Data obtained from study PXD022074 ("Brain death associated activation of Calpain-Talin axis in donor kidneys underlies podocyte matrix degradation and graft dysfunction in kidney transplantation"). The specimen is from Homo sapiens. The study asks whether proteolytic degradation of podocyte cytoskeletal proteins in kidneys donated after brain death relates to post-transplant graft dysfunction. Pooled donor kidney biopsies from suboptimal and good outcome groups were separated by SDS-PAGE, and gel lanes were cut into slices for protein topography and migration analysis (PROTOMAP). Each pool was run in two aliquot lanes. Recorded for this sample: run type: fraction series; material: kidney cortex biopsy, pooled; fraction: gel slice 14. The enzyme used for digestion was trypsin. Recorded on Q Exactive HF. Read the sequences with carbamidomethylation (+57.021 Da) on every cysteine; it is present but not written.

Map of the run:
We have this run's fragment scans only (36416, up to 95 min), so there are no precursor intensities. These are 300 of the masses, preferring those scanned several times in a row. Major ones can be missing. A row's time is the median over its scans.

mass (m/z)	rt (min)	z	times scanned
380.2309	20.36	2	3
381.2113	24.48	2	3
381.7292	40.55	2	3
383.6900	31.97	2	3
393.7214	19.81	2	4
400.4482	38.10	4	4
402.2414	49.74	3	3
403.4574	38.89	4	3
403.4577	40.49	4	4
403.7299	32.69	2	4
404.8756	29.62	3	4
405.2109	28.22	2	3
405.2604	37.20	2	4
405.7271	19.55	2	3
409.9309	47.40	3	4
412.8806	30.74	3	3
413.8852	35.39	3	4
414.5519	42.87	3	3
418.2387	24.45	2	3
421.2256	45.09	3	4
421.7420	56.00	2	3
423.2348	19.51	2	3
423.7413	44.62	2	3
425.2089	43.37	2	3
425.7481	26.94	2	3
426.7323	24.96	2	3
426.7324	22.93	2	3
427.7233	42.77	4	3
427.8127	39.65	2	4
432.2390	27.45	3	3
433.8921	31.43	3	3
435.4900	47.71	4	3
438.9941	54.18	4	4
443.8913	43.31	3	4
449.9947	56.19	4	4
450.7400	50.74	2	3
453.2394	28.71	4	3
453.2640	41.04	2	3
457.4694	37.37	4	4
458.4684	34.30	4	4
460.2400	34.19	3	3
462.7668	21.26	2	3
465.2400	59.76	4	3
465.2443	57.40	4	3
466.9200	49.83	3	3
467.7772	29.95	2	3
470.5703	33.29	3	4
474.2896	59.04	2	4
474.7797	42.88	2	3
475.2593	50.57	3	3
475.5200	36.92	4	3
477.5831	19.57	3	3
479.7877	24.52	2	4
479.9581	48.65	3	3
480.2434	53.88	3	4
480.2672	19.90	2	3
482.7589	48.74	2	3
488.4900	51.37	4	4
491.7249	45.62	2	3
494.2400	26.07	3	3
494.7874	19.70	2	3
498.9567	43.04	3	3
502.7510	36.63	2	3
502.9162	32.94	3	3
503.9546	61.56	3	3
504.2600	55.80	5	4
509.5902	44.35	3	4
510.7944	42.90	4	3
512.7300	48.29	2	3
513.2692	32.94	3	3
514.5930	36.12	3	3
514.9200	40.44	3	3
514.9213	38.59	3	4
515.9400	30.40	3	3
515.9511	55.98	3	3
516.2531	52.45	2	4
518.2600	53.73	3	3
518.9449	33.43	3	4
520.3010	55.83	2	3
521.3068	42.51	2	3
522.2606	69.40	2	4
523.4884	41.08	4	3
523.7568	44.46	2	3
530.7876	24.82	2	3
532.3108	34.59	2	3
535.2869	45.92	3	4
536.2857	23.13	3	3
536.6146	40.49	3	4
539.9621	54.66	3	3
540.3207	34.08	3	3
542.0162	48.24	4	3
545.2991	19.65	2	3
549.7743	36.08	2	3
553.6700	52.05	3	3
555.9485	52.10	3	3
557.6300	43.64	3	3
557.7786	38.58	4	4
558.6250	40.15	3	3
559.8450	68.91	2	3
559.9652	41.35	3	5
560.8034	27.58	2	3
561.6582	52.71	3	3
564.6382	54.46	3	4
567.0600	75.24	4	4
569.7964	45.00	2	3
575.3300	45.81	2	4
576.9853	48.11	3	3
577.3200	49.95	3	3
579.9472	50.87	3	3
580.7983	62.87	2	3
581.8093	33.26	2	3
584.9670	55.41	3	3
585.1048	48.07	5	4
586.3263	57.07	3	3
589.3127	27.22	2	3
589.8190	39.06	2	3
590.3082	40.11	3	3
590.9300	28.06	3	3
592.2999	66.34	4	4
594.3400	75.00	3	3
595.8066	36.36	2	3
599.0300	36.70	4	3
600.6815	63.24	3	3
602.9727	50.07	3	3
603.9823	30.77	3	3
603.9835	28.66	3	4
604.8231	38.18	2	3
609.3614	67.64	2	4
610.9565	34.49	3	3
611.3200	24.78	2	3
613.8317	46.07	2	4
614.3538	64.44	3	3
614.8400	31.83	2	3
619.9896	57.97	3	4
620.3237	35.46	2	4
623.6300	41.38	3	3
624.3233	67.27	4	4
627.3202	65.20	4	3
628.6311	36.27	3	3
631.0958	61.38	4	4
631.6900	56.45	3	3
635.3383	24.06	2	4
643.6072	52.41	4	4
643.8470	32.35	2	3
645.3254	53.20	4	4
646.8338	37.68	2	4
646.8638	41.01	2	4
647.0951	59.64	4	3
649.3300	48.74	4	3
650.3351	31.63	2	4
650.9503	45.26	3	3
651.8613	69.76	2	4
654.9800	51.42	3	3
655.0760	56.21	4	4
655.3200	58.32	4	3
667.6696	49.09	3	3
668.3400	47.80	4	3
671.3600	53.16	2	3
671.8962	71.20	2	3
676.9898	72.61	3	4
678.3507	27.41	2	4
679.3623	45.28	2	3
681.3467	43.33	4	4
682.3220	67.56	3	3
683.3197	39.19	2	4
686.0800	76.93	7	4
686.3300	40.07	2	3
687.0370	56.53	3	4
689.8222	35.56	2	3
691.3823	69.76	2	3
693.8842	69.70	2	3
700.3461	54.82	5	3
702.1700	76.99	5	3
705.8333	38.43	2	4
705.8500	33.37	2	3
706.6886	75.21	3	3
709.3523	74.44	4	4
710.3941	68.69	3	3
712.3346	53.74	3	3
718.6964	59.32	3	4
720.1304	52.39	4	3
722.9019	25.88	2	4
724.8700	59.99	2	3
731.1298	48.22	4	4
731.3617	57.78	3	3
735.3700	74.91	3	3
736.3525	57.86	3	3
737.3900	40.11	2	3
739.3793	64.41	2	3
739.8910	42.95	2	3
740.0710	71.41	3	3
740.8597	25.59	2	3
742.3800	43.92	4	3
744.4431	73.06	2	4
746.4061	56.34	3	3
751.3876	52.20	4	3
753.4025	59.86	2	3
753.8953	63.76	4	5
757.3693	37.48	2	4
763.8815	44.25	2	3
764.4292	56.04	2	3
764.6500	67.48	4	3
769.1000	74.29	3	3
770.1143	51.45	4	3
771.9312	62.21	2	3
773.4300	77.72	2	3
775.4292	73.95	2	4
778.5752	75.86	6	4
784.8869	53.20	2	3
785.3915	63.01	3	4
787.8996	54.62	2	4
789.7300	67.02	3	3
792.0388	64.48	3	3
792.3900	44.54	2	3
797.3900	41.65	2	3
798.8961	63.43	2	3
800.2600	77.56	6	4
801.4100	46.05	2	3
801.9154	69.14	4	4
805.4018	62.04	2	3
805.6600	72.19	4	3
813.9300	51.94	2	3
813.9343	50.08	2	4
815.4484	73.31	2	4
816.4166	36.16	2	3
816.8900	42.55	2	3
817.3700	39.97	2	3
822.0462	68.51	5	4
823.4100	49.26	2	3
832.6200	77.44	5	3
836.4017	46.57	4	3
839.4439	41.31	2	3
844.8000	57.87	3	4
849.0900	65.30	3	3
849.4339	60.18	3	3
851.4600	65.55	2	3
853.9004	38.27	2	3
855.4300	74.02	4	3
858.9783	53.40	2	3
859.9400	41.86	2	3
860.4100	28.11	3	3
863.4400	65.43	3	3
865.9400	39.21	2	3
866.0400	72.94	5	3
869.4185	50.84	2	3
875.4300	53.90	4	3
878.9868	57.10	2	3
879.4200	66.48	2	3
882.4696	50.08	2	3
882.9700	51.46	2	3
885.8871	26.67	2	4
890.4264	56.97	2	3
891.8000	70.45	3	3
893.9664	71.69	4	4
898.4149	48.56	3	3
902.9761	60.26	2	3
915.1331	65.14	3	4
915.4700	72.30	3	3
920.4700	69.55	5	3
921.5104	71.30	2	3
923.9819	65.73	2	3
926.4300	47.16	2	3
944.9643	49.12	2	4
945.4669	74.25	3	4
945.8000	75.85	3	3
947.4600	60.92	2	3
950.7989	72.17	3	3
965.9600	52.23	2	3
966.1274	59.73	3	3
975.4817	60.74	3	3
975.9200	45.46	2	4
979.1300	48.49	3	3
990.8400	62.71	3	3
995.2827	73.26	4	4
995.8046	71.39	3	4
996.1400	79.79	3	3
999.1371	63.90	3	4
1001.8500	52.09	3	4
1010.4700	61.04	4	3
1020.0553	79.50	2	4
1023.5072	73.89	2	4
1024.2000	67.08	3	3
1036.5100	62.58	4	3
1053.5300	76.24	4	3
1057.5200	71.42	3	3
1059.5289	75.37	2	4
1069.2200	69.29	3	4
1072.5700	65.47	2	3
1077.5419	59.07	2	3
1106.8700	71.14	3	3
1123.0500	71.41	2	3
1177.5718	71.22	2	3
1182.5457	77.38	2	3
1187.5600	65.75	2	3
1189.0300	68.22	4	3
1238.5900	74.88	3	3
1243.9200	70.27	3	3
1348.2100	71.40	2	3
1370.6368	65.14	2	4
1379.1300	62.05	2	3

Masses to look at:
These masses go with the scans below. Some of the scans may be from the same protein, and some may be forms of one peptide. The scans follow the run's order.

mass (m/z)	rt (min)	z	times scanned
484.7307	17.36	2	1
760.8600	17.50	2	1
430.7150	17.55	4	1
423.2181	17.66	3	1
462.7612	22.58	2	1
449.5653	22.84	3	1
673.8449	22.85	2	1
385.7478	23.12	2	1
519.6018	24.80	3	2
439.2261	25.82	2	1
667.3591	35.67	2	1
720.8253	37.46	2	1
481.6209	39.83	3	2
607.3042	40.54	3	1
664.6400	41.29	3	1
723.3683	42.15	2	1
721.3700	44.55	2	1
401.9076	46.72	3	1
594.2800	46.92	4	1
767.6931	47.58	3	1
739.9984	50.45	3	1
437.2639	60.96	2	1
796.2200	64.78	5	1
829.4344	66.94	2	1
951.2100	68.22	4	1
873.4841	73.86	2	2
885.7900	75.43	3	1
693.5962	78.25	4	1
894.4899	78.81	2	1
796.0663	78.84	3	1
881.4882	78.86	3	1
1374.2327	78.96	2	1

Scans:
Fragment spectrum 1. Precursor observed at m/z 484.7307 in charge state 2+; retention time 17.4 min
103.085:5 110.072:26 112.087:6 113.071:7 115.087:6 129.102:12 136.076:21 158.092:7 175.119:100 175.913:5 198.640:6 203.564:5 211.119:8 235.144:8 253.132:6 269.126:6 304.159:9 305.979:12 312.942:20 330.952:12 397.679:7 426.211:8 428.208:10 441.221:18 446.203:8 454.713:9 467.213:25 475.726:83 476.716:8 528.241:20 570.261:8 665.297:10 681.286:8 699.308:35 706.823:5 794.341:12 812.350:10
Explained peaks: y1 (175.12); y2 (304.16); y3 (441.22); y4 (570.26); y5 (699.31); y6++ (428.21); b4 (528.24); b5 (665.30); b6 (794.34); b6++ (397.68); y1-NH3 (158.09); y5-H2O (681.29); b2-NH3 (253.13); precursor-H2O++ (475.73); H immonium (110.07); R-NH3 immonium (112.09)
Peptide call: (ac)-AREEHER (0.85); or another sequence or form (0.15)

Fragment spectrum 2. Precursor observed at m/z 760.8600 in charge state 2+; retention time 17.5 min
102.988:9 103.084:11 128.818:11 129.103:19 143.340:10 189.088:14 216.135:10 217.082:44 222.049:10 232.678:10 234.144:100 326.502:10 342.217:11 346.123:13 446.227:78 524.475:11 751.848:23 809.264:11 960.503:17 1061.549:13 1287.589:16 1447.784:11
Explained peaks: y2 (234.14); y4 (446.23); y8 (960.50); y9 (1061.55); b2 (217.08); b3 (346.12); b11 (1287.59); y1-H2O (129.10); y2-H2O (216.14); a2 (189.09); precursor-H2O++ (751.85)
Peptide call: SEENTKEEKPDSK (0.99)

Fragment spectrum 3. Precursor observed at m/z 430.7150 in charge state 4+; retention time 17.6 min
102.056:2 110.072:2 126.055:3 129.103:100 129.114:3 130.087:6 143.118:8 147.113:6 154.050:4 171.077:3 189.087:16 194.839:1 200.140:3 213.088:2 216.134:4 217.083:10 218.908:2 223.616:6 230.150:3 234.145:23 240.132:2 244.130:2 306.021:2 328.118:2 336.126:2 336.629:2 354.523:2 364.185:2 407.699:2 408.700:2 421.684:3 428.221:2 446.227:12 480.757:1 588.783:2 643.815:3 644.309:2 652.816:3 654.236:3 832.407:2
Explained peaks: y1 (147.11); y2 (234.15); y4 (446.23); y4++ (223.62); y7 (832.41); y8++ (480.76); y9+++ (354.52); y11++ (652.82); b2 (200.14); y1-H2O (129.10); y1-NH3 (130.09); y2-H2O (216.13); y4-H2O (428.22); y7-H2O++ (407.70); y11-H2O++ (643.82); y11-NH3++ (644.31); E immonium (102.06)
Peptide call: AKSEENTKEEKPDSK (0.99)

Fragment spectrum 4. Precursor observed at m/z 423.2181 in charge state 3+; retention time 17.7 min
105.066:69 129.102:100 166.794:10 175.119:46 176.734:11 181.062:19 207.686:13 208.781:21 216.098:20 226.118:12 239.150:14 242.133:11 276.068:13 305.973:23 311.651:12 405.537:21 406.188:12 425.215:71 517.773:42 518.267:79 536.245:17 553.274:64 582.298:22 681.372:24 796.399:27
Explained peaks: y1 (175.12); y3 (425.22); y4 (553.27); y5 (681.37); y6 (796.40); b2 (216.10); y4-NH3 (536.25); y8-H2O++ (517.77); y8-NH3++ (518.27); y9-NH3++ (582.30)
Peptide call: SQQKDKQSYR (0.99)

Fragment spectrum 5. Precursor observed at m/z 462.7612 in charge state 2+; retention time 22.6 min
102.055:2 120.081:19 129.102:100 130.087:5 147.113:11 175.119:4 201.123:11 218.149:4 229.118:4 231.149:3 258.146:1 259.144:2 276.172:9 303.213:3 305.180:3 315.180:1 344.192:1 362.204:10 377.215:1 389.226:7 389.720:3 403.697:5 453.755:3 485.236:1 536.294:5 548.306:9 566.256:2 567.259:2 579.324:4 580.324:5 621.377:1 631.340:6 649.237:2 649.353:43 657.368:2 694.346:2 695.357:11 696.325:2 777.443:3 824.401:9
Explained peaks: y1 (147.11); y2 (218.15); y3 (305.18); y4 (362.20); y6 (548.31); y7 (649.35); y8 (777.44); y8++ (389.23); b2 (276.17); b3 (377.22); y1-H2O (129.10); y1-NH3 (130.09); y2-NH3 (201.12); y4-H2O (344.19); y7-H2O (631.34); b2-NH3 (259.14); precursor-H2O++ (453.76); F immonium (120.08)
Peptide call: FKTSVGSAK (0.99)

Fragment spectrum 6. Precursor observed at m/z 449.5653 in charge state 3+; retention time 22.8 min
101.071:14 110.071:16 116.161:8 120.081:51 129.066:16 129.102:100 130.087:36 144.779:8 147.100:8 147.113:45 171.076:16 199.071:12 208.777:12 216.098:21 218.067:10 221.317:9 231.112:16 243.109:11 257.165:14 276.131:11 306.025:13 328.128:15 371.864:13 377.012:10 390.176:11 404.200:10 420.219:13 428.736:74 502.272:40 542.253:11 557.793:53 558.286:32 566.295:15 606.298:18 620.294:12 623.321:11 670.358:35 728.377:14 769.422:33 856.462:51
Explained peaks: y1 (147.11); y5 (670.36); y6 (769.42); y7 (856.46); y7++ (428.74); y8++ (502.27); y9++ (566.30); y10++ (623.32); b2 (216.10); y1-H2O (129.10); y1-NH3 (130.09); y7-NH3++ (420.22); y9-NH3++ (557.79); b2-NH3 (199.07); int NQ (243.11); int NQF (390.18); Q immonium (101.07); H immonium (110.07); F immonium (120.08)
Peptide call: TNQFSVTRHEK (0.99)

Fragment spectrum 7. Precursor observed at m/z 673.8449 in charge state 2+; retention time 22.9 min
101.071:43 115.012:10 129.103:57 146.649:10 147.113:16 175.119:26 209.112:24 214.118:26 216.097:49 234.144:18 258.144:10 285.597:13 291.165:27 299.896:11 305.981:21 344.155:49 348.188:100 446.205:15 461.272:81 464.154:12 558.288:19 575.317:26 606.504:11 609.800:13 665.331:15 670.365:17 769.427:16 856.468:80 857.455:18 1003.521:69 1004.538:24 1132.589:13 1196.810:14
The same neutral mass as scan 6, in a different charge state and at about the same time. Shared peaks include that scan's b2, y1, y5, y6 and y7.
Explained peaks: y1 (147.11); y5 (670.37); y6 (769.43); y7 (856.47); y8 (1003.52); b2 (216.10); b3 (344.16); y1-H2O (129.10); y2-H2O (258.14); precursor-NH3++ (665.33); Q immonium (101.07)
Peptide call: TNQFSVTRHEK (0.99)

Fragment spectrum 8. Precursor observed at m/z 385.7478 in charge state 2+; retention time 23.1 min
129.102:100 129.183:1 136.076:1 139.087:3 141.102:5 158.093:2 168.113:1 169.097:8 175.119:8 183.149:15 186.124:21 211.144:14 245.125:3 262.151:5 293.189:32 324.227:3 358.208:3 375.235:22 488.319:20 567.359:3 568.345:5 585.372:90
Explained peaks: y1 (175.12); y2 (262.15); y3 (375.24); y4 (488.32); y5 (585.37); y5++ (293.19); b2 (186.12); y1-NH3 (158.09); y2-NH3 (245.13); y3-NH3 (358.21); y5-H2O (567.36); y5-NH3 (568.35); b2-H2O (168.11); b2-NH3 (169.10); int PL-CO (183.15); int PL (211.14); int PLI (324.23)
Peptide call: GKPLISR (0.99)

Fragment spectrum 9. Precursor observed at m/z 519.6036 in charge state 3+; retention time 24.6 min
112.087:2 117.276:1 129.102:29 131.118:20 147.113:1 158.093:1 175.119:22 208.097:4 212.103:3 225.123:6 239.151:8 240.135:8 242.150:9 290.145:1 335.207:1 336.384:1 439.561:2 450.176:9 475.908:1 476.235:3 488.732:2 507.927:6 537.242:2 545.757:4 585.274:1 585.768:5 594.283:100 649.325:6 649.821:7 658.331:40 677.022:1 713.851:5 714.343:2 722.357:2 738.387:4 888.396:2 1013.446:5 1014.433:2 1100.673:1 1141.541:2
Explained peaks: y1 (175.12); y2 (290.15); y3 (450.18); y8++ (488.73); y9++ (545.76); y10++ (594.28); y11++ (658.33); y12++ (722.36); b2 (242.15); y1-NH3 (158.09); y7-NH3 (888.40); y9-NH3++ (537.24); y10-H2O++ (585.27); y10-NH3++ (585.77); y11-H2O++ (649.33); y11-NH3++ (649.82); y12-NH3++ (713.85); b2-NH3 (225.12); int PN (212.10); R-NH3 immonium (112.09)
Peptide call: LQKPNAAIRDCDR (0.99)

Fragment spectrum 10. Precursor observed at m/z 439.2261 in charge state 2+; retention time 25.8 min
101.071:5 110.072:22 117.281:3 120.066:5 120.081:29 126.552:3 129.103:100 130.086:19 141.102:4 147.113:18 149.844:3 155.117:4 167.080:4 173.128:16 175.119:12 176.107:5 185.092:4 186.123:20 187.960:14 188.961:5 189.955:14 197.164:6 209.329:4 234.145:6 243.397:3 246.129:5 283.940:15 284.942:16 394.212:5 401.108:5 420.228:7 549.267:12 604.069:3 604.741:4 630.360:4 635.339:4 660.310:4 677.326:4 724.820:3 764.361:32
Explained peaks: y1 (147.11); y3 (420.23); y4 (549.27); y5 (677.33); y6 (764.36); y1-H2O (129.10); y1-NH3 (130.09); y5-NH3 (660.31); a2 (173.13); Q immonium (101.07)
Peptide call: LSQECLK (0.95)

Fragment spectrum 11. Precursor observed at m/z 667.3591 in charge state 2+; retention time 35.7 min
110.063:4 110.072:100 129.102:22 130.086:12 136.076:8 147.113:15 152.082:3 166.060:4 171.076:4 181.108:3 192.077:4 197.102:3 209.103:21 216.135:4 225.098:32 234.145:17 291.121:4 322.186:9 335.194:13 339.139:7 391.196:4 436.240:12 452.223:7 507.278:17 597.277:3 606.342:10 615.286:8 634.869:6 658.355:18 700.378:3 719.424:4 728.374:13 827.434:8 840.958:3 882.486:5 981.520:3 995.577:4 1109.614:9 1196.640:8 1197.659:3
Explained peaks: y1 (147.11); y2 (234.15); y3 (335.19); y4 (436.24); y5 (507.28); y6 (606.34); y7 (719.42); y8 (882.49); y9 (995.58); y10 (1109.61); y11 (1196.64); b2 (225.10); b3 (339.14); b4 (452.22); b5 (615.29); b6 (728.37); b7 (827.43); y1-H2O (129.10); y1-NH3 (130.09); y2-H2O (216.14); b5-H2O (597.28); b9-H2O (981.52); a2 (197.10); a6 (700.38); precursor-H2O++ (658.36); int NLY (391.20); H immonium (110.07); Y immonium (136.08)
Peptide call: HSNLYLVATTSK (0.99)

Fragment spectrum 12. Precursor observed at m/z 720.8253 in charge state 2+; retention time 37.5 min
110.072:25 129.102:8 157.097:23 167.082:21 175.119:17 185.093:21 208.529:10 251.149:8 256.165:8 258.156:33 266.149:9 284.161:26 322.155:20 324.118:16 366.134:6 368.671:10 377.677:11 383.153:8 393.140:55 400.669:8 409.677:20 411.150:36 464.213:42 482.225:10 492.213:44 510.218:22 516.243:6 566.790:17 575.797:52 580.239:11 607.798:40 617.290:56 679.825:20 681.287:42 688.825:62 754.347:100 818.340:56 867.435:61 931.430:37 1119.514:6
Explained peaks: y1 (175.12); y2 (322.16); y4 (580.24); y5 (681.29); y6 (818.34); y6++ (409.68); y7 (931.43); y10++ (607.80); b3 (324.12); b4 (411.15); b5 (510.22); y2-CH4SO (258.16); y4-CH4SO (516.24); y5-CH4SO (617.29); y6-CH4SO (754.35); y6-CH4SO++ (377.68); y6-H2O++ (400.67); y7-CH4SO (867.44); y10-CH4SO++ (575.80); b4-H2O (393.14); b5-H2O (492.21); a4 (383.15); a5 (482.23); precursor-CH4SO++ (688.83); int PS-CO (157.10); int PS-H2O (167.08); int PS (185.09); int LH (251.15); int PSV-H2O (266.15); int PSV (284.16); H immonium (110.07)
Peptide call: (pyro)-QDPSVLHTEEM(ox)R (0.99)

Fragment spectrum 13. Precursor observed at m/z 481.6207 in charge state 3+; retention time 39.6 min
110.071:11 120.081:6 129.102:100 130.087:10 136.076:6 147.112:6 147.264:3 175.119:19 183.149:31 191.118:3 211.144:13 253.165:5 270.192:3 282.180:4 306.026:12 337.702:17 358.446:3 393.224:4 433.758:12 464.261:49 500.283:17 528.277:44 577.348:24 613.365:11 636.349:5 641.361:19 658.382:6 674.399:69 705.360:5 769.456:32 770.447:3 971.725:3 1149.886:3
Explained peaks: y1 (175.12); y3 (393.22); y4 (464.26); y5 (577.35); y6 (674.40); y6++ (337.70); b2 (270.19); b4 (528.28); b5 (641.36); b6 (769.46); b7++ (433.76); b2-NH3 (253.17); b3-H2O++ (191.12); a4 (500.28); a5 (613.37); int PI-CO (183.15); int PI (211.14); int PIA (282.18); F immonium (120.08)
Peptide call: LREELKPIAFAR (0.99)

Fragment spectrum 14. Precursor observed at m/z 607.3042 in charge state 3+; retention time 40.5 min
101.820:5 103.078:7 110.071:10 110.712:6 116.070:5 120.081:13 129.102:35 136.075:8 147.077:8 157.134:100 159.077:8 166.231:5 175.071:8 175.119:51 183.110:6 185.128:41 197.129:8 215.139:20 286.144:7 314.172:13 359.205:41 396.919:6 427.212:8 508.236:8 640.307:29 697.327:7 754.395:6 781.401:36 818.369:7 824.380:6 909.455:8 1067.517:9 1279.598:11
Explained peaks: y1 (175.12); y5 (781.40); y6 (909.46); y8 (1067.52); y10 (1279.60); y10++ (640.31); y11++ (697.33); b2 (185.13); b3 (314.17); a2 (157.13); int SA (159.08); Y immonium (136.08)
Peptide call: AIEINPDSAQPYKW(diox)R (0.85); or another sequence or form (0.15)

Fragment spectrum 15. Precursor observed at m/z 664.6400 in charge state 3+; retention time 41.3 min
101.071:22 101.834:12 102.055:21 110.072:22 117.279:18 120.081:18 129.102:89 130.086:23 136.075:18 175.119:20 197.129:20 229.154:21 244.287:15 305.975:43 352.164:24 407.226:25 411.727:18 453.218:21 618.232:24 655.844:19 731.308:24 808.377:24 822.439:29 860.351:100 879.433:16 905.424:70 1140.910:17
Explained peaks: y3 (407.23); y7 (808.38); y8 (905.42); y8++ (453.22); b6 (731.31); b7 (860.35); y1-H2O (129.10); y1-NH3 (130.09); Q immonium (101.07); E immonium (102.06); Y immonium (136.08)
Peptide call: DCDRAIEINPDSAQPYK (0.90)

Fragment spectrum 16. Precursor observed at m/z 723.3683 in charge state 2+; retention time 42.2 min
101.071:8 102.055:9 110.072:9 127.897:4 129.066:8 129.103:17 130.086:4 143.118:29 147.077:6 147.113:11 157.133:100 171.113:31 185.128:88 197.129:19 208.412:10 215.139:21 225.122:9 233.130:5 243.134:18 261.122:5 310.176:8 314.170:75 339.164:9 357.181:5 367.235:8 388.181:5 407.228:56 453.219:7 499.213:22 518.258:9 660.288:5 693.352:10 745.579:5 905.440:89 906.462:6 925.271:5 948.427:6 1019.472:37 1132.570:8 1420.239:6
Against scan 15, this peptide measures about 546.18 Da lighter. Recurring here: scan 15's y3, y8 and y8++. Shifted by that mass: scan 15's b6 to 185.13 (b2 here), b7 to 314.17 (b3 here).
Explained peaks: y1 (147.11); y2 (310.18); y3 (407.23); y6 (693.35); y8 (905.44); y8++ (453.22); y9 (1019.47); y10 (1132.57); b2 (185.13); b3 (314.17); y1-H2O (129.10); y1-NH3 (130.09); y4-NH3 (518.26); a2 (157.13); int IE-CO (215.14); int IE-H2O (225.12); int PY-CO (233.13); int IE (243.13); int PY (261.12); int PDSAQ (499.21); Q immonium (101.07); E immonium (102.06)
Peptide call: AIEINPDSAQPYK (0.99)

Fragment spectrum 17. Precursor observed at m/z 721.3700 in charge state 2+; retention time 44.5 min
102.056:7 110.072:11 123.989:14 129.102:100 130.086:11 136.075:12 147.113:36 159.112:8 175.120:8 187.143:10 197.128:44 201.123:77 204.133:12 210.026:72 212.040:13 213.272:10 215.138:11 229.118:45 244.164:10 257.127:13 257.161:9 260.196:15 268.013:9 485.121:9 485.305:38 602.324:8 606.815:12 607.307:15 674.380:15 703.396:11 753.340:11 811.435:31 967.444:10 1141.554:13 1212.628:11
Explained peaks: -
Peptide call: no reliable match

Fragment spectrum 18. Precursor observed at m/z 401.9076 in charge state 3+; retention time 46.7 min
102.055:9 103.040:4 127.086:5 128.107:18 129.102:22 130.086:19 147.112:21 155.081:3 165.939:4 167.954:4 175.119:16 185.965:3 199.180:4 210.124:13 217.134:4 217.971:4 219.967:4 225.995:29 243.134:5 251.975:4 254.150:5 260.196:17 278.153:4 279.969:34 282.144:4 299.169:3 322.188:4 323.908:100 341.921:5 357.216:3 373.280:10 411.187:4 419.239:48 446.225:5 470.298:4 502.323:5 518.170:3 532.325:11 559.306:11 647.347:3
Explained peaks: y1 (175.12); y2 (322.19); y3 (419.24); y3++ (210.12); y4 (532.33); b4 (446.23); b5 (559.31); int KDI (357.22); int KDII (470.30)
Peptide call: TTKDIILPFR (0.99)

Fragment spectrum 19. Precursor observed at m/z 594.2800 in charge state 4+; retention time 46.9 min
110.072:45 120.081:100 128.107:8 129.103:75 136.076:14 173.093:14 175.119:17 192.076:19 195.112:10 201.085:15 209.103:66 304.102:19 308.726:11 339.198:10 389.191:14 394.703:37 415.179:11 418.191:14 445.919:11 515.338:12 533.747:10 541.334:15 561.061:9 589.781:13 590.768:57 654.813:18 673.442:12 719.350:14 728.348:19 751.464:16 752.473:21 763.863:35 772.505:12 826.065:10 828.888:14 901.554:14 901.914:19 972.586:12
Explained peaks: y1 (175.12); y7++ (394.70); y9++ (533.75); y10++ (590.77); y12++ (728.35); y13++ (763.86); y15++ (901.91); b2 (209.10); y12-H2O++ (719.35); precursor-H2O++++ (589.78); int EA-CO (173.09); int EA (201.09); H immonium (110.07); F immonium (120.08); Y immonium (136.08)
Peptide call: AHTDFFEAFKNYDESGSPRR (0.90)

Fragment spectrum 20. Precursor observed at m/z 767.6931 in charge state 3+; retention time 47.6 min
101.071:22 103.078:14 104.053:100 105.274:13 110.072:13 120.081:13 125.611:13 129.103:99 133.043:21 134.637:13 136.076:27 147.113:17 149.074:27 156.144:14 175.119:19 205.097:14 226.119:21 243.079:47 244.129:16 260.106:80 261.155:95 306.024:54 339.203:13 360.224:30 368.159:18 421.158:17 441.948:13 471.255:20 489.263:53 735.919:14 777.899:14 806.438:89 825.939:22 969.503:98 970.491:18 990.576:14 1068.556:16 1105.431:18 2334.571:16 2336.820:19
Explained peaks: y1 (147.11); y2 (261.16); y3 (360.22); y4 (489.26); y7 (806.44); y8 (969.50); b2 (260.11); b9 (1105.43); y1-H2O (129.10); y2-NH3 (244.13); y4-H2O (471.26); b2-NH3 (243.08); int GF (205.10); int YGF (368.16); Q immonium (101.07); M immonium (104.05); F immonium (120.08); C(cam) immonium (133.04); Y immonium (136.08)
Peptide call: MQEQKNEGCQVYGFLEVNK (0.99)

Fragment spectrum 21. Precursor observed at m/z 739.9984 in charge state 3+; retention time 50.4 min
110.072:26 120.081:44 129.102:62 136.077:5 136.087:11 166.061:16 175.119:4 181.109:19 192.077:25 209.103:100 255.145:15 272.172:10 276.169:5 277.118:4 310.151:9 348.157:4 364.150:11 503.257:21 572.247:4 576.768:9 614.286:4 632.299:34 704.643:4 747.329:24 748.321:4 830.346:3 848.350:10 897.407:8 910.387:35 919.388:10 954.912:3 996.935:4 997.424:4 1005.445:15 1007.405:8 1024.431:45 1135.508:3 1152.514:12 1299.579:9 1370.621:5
Explained peaks: y1 (175.12); y2 (272.17); y5 (503.26); y6 (632.30); y7 (747.33); y8 (910.39); y9 (1024.43); y10 (1152.51); y10++ (576.77); y11 (1299.58); y12 (1370.62); y15++ (897.41); y16++ (954.91); y17++ (1005.45); b2 (209.10); b3 (310.15); b5 (572.25); b7 (848.35); b8 (919.39); y2-NH3 (255.15); y6-H2O (614.29); y9-NH3 (1007.41); y10-NH3 (1135.51); y17-NH3++ (996.94); b7-H2O (830.35); a2 (181.11); int FK (276.17); int FE (277.12); int FEA (348.16); int TDF (364.15); H immonium (110.07); F immonium (120.08); Y immonium (136.08)
Peptide call: AHTDFFEAFKNYDESGSPR (0.99)

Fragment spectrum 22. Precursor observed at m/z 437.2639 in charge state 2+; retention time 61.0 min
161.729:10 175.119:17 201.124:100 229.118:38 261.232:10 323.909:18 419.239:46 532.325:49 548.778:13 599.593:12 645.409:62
Compared with scan 18, this peptide measures about 330.19 Da lighter. Shared peaks include that scan's y1, y3 and y4. Moved by the same mass: that scan's b5 to 229.12 (b2 here).
Explained peaks: y1 (175.12); y3 (419.24); y4 (532.33); y5 (645.41); b2 (229.12); a2 (201.12)
Peptide call: DIILPFR (0.99)

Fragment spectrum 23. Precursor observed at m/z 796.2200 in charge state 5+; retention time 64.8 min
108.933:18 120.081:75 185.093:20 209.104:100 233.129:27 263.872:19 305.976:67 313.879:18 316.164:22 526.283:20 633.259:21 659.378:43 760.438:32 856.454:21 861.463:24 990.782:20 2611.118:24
Explained peaks: y6 (659.38); y7 (760.44); y8 (861.46); b2 (209.10); b5 (526.28); int PS (185.09); F immonium (120.08)
Peptide call: AHFGLPSVEAEDKEGKPPISVKFEIPYFTTSGIQVR picked at isotope +3 (0.60); or another sequence or form (0.40)

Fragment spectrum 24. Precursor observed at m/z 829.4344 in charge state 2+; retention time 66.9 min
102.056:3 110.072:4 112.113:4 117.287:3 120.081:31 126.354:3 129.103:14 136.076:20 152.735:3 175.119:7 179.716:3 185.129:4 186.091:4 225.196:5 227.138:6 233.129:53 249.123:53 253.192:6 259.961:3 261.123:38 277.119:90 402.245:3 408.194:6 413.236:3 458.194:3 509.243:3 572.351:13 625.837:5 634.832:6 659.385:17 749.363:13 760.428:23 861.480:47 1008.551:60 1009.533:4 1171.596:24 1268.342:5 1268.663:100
Explained peaks: y1 (175.12); y3 (402.25); y5 (572.35); y6 (659.39); y7 (760.43); y8 (861.48); y9 (1008.55); y10 (1171.60); y11 (1268.66); y11++ (634.83); b2 (277.12); y11-H2O++ (625.84); a2 (249.12); int PY-CO (233.13); int PY (261.12); int PYF (408.19); E immonium (102.06); F immonium (120.08); Y immonium (136.08)
Peptide call: FEIPYFTTSGIQVR (0.99)

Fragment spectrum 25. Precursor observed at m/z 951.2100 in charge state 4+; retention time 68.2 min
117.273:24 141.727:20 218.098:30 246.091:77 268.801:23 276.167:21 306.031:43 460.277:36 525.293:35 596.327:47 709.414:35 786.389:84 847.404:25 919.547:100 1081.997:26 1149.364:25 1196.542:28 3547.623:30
Explained peaks: y5 (525.29); y6 (596.33); y7 (709.41); y9 (919.55); y9++ (460.28)
Peptide call: GDVDMSEVEHFMPILMEKEEEGM(ox)LSPILAHGGVR picked at isotope +3 (0.20); or GDVDMSEVEHFMPILM(ox)EKEEEGMLSPILAHGGVR picked at isotope +3 (0.15); or GDVDM(ox)SEVEHFMPILMEKEEEGMLSPILAHGGVR picked at isotope +3 (0.15); or GDVDMSEVEHFM(ox)PILMEKEEEGMLSPILAHGGVR picked at isotope +3 (0.10); or another sequence or form (0.40)
Positional isomers that this scan does not fully resolve.

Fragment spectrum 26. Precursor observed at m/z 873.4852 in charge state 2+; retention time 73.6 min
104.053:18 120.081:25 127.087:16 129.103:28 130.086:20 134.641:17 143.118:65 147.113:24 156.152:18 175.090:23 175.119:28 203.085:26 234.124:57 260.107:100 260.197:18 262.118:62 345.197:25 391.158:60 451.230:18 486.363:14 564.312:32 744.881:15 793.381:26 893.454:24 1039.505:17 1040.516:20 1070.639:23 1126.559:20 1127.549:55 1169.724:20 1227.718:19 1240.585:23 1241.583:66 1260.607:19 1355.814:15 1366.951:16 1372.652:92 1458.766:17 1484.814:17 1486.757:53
Explained peaks: y1 (147.11); y2 (260.20); y4 (486.36); y9 (1070.64); y10 (1169.72); y11 (1355.81); b2 (262.12); b3 (391.16); b10 (1260.61); b12 (1486.76); y1-H2O (129.10); y1-NH3 (130.09); a2 (234.12); a12 (1458.77); F immonium (120.08)
Peptide call: NFEWVAERVELLLK (0.99)

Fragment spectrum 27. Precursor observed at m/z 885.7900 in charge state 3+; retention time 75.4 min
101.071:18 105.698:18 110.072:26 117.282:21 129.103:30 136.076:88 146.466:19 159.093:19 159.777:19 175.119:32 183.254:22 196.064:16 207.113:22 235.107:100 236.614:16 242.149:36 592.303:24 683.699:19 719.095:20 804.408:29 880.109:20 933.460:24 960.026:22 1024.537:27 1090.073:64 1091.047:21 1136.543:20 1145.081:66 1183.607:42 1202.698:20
Explained peaks: -
Peptide call: unassigned

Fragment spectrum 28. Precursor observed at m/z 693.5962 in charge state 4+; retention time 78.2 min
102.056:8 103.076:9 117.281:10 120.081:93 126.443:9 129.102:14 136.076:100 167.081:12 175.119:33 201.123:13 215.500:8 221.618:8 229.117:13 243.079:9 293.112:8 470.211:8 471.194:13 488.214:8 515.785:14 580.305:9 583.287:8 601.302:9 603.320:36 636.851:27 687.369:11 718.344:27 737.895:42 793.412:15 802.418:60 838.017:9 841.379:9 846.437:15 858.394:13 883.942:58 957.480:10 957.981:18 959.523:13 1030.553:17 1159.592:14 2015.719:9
Explained peaks: y1 (175.12); y5 (603.32); y6 (718.34); y7 (846.44); y8 (959.52); y9 (1030.55); y9++ (515.79); y10 (1159.59); y10++ (580.31); y11++ (636.85); y12++ (687.37); y13++ (737.90); y14++ (802.42); y15++ (883.94); y16++ (957.48); b4 (488.21); b5 (601.30); b7 (858.39); y14-H2O++ (793.41); b2-NH3 (243.08); b4-H2O (470.21); b4-NH3 (471.19); b5-H2O (583.29); b7-NH3 (841.38); int DL-CO (201.12); int DL (229.12); int YE (293.11); E immonium (102.06); F immonium (120.08); Y immonium (136.08); y16++ M+1 (957.98)
Peptide call: QMDLLQEFYETTLEALKDAKNDR (0.99)

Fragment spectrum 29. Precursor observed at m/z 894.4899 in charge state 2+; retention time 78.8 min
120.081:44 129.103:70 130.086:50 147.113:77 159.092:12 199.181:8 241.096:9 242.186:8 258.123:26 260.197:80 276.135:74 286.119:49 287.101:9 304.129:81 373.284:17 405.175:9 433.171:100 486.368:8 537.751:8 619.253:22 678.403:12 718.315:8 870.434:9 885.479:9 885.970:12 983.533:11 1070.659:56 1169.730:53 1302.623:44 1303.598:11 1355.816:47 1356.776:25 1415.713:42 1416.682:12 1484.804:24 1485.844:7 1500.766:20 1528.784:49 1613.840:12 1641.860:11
Against scan 26, this peptide measures about 42.01 Da heavier. The peaks in common include scan 26's y1, y2, y4, y9, y10 and y11. Moved by the same mass: that scan's b2 to 304.13, b3 to 433.17, b10 to 1302.62, b12 to 1528.78.
Explained peaks: y1 (147.11); y2 (260.20); y3 (373.28); y4 (486.37); y9 (1070.66); y10 (1169.73); y11 (1355.82); y11++ (678.40); b2 (304.13); b3 (433.17); b4 (619.25); b5 (718.32); b8++ (537.75); b10 (1302.62); b11 (1415.71); b12 (1528.78); b13 (1641.86); y1-H2O (129.10); y1-NH3 (130.09); y2-H2O (242.19); b2-H2O (286.12); b2-NH3 (287.10); a2 (276.14); a3 (405.18); precursor-H2O++ (885.48); precursor-NH3++ (885.97); F immonium (120.08); W immonium (159.09)
Peptide call: (ac)-NFEWVAERVELLLK (0.85); or another sequence or form (0.15)

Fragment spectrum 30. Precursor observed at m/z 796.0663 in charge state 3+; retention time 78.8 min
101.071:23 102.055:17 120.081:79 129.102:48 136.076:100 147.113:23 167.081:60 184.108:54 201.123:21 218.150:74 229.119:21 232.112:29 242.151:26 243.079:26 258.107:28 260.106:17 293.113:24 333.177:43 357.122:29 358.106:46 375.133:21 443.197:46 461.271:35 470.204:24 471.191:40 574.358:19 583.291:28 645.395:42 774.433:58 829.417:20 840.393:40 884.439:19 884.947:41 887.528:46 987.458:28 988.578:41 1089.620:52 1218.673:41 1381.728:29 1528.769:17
Explained peaks: y1 (147.11); y2 (218.15); y3 (333.18); y4 (461.27); y5 (574.36); y6 (645.40); y7 (774.43); y8 (887.53); y9 (988.58); y10 (1089.62); y11 (1218.67); y12 (1381.73); y13 (1528.77); y14++ (829.42); b2 (260.11); b3 (375.13); y1-H2O (129.10); y2-NH3 (201.12); y15-H2O++ (884.44); y15-NH3++ (884.95); b2-NH3 (243.08); b3-H2O (357.12); b3-NH3 (358.11); b4-H2O (470.20); b4-NH3 (471.19); b5-H2O (583.29); b7-H2O (840.39); b8-H2O (987.46); a1 (101.07); a2 (232.11); int DL (229.12); int LQ (242.15); int QE (258.11); int YE (293.11); E immonium (102.06); F immonium (120.08); Y immonium (136.08)
Peptide call: QMDLLQEFYETTLEALKDAK (0.99)

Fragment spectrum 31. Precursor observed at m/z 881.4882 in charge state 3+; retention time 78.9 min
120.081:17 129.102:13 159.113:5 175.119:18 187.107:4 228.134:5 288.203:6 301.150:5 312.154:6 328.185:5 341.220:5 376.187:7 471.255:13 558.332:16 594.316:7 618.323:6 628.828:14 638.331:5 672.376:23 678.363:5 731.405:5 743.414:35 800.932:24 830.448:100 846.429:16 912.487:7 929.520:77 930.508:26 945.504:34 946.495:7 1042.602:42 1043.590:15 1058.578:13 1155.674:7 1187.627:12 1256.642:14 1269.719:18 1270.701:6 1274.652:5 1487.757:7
Explained peaks: y1 (175.12); y2 (288.20); y5 (558.33); y6 (672.38); y7 (743.41); y8 (830.45); y9 (929.52); y10 (1042.60); y11 (1155.67); y12 (1269.72); b4 (471.26); b5 (618.32); b6 (731.41); b7 (846.43); b8 (945.50); b9 (1058.58); b10 (1187.63); b10++ (594.32); b11 (1274.65); b13 (1487.76); b14++ (800.93); y6-NH3++ (328.19); y9-NH3 (912.49); b5-NH3++ (301.15); b11-H2O (1256.64); b11-H2O++ (628.83); b12-H2O++ (678.36); int SV-CO (159.11); int SV (187.11); int NL (228.13); int NLL (341.22); int EVF (376.19); F immonium (120.08)
Peptide call: KNEVFLDVIESVNLLVSANGNVLR (0.99)

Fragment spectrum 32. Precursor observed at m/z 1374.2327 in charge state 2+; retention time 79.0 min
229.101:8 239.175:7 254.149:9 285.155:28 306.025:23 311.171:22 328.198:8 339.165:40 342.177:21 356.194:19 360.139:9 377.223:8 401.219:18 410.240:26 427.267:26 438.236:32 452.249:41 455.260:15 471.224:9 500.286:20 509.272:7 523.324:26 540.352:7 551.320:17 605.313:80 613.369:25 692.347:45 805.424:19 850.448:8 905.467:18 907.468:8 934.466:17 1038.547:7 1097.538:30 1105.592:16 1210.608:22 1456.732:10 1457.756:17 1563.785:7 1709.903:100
Explained peaks: y3 (377.22); y5 (605.31); y6 (692.35); y7 (805.42); y8 (934.47); y9 (1097.54); y10 (1210.61); y12 (1456.73); y15 (1709.90); b3 (285.16); b4 (342.18); b5 (455.26); b11 (1038.55); b5-NH3 (438.24); b6-NH3 (551.32); b9-H2O (850.45); b10-H2O (907.47); a5 (427.27); int PM (229.10); int PGV (254.15); int ANGL (356.19); int PMM (360.14); int PGVF (401.22); int PGVFV (500.29); int PGVFVL (613.37)
Peptide call: VANGLLGDQGLPGVFVLYELSPMMVK (0.90)

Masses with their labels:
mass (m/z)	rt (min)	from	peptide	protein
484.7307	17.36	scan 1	(ac)-AREEHER	ST13
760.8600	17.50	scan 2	SEENTKEEKPDSK	ST13 (or a close relative)
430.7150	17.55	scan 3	AKSEENTKEEKPDSK	ST13 (or a close relative)
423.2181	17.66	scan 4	SQQKDKQSYR	PAICS
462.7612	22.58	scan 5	FKTSVGSAK	AP1M2
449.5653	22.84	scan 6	TNQFSVTRHEK	ERGIC3
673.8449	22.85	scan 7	TNQFSVTRHEK	ERGIC3
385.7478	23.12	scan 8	GKPLISR	AP1M2
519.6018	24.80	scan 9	LQKPNAAIRDCDR	ST13 (or a close relative)
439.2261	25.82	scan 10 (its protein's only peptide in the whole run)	LSQECLK	TRIM14 (rests on one peptide)
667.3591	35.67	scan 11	HSNLYLVATTSK	AP1M2
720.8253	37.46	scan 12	(pyro)-QDPSVLHTEEM(ox)R	ST13 (or a close relative)
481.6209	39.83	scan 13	LREELKPIAFAR	DBT
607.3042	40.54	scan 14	AIEINPDSAQPYKW(diox)R	ST13 (or a close relative)
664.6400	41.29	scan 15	DCDRAIEINPDSAQPYK	ST13 (or a close relative)
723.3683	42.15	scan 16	AIEINPDSAQPYK	ST13 (or a close relative)
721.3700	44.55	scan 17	unknown	-
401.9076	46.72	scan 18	TTKDIILPFR	AP2M1
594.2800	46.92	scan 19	AHTDFFEAFKNYDESGSPRR	COPS2
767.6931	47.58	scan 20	MQEQKNEGCQVYGFLEVNK	ERGIC3
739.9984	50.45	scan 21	AHTDFFEAFKNYDESGSPR	COPS2
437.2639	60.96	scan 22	DIILPFR	AP2M1
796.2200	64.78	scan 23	AHFGLPSVEAEDKEGKPPISVKFEIPYFTTSGIQVR picked at isotope +3 (uncertain)	AP1M1, if the peptide is right
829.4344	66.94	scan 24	FEIPYFTTSGIQVR	AP1M1
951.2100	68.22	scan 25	GDVDMSEVEHFMPILMEKEEEGM(ox)LSPILAHGGVR picked at isotope +3 (only a guess)	AP1M1, if the peptide is right
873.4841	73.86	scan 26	NFEWVAERVELLLK	PAICS
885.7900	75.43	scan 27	unknown	-
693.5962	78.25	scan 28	QMDLLQEFYETTLEALKDAKNDR	COPS2
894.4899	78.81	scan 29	(ac)-NFEWVAERVELLLK	PAICS
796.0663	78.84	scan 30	QMDLLQEFYETTLEALKDAK	COPS2
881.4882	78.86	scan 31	KNEVFLDVIESVNLLVSANGNVLR	AP1M1
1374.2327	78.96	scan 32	VANGLLGDQGLPGVFVLYELSPMMVK	ERGIC3

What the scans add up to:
- Scans 1, 2, 3, 9, 12, 14, 15 and 16: 8 peptides of Hsc70-interacting protein (ST13, P50502). These scans cover residues 18-29, 49-63, 161-188 and 257-263 of its 369 residues. 7 of the peptides could also come from a close relative.
- Scans 4, 26 and 29: 2 peptides of Bifunctional phosphoribosylaminoimidazole carboxylase/phosphoribosylaminoimidazole succinocarboxamide synthetase (PAICS, P22234). These scans cover residues 223-232 and 248-261 of its 425 residues.
- Scans 5, 8 and 11: 3 peptides of AP-1 complex subunit mu-2 (AP1M2, Q9Y6Q5). These scans cover residues 13-19, 62-73 and 325-333 of its 423 residues.
- Scans 6, 7, 20 and 32: 3 peptides of Endoplasmic reticulum-Golgi intermediate compartment protein 3 (ERGIC3, Q9Y282). These scans cover residues 191-209 and 297-333 of its 383 residues.
- Scans 18 and 22: 2 peptides of AP-2 complex subunit mu (AP2M1, Q96CW1). These scans cover residues 279-288 of its 435 residues.
- Scans 19, 21, 28 and 30: 4 peptides of COP9 signalosome complex subunit 2 (COPS2, P61201). These scans cover residues 124-146 and 254-273 of its 443 residues.
- Scans 24 and 31: 2 peptides of AP-1 complex subunit mu-1 (AP1M1, Q9BXS5). These scans cover residues 168-191 and 380-393 of its 423 residues. Scans 23 and 25 may belong here too.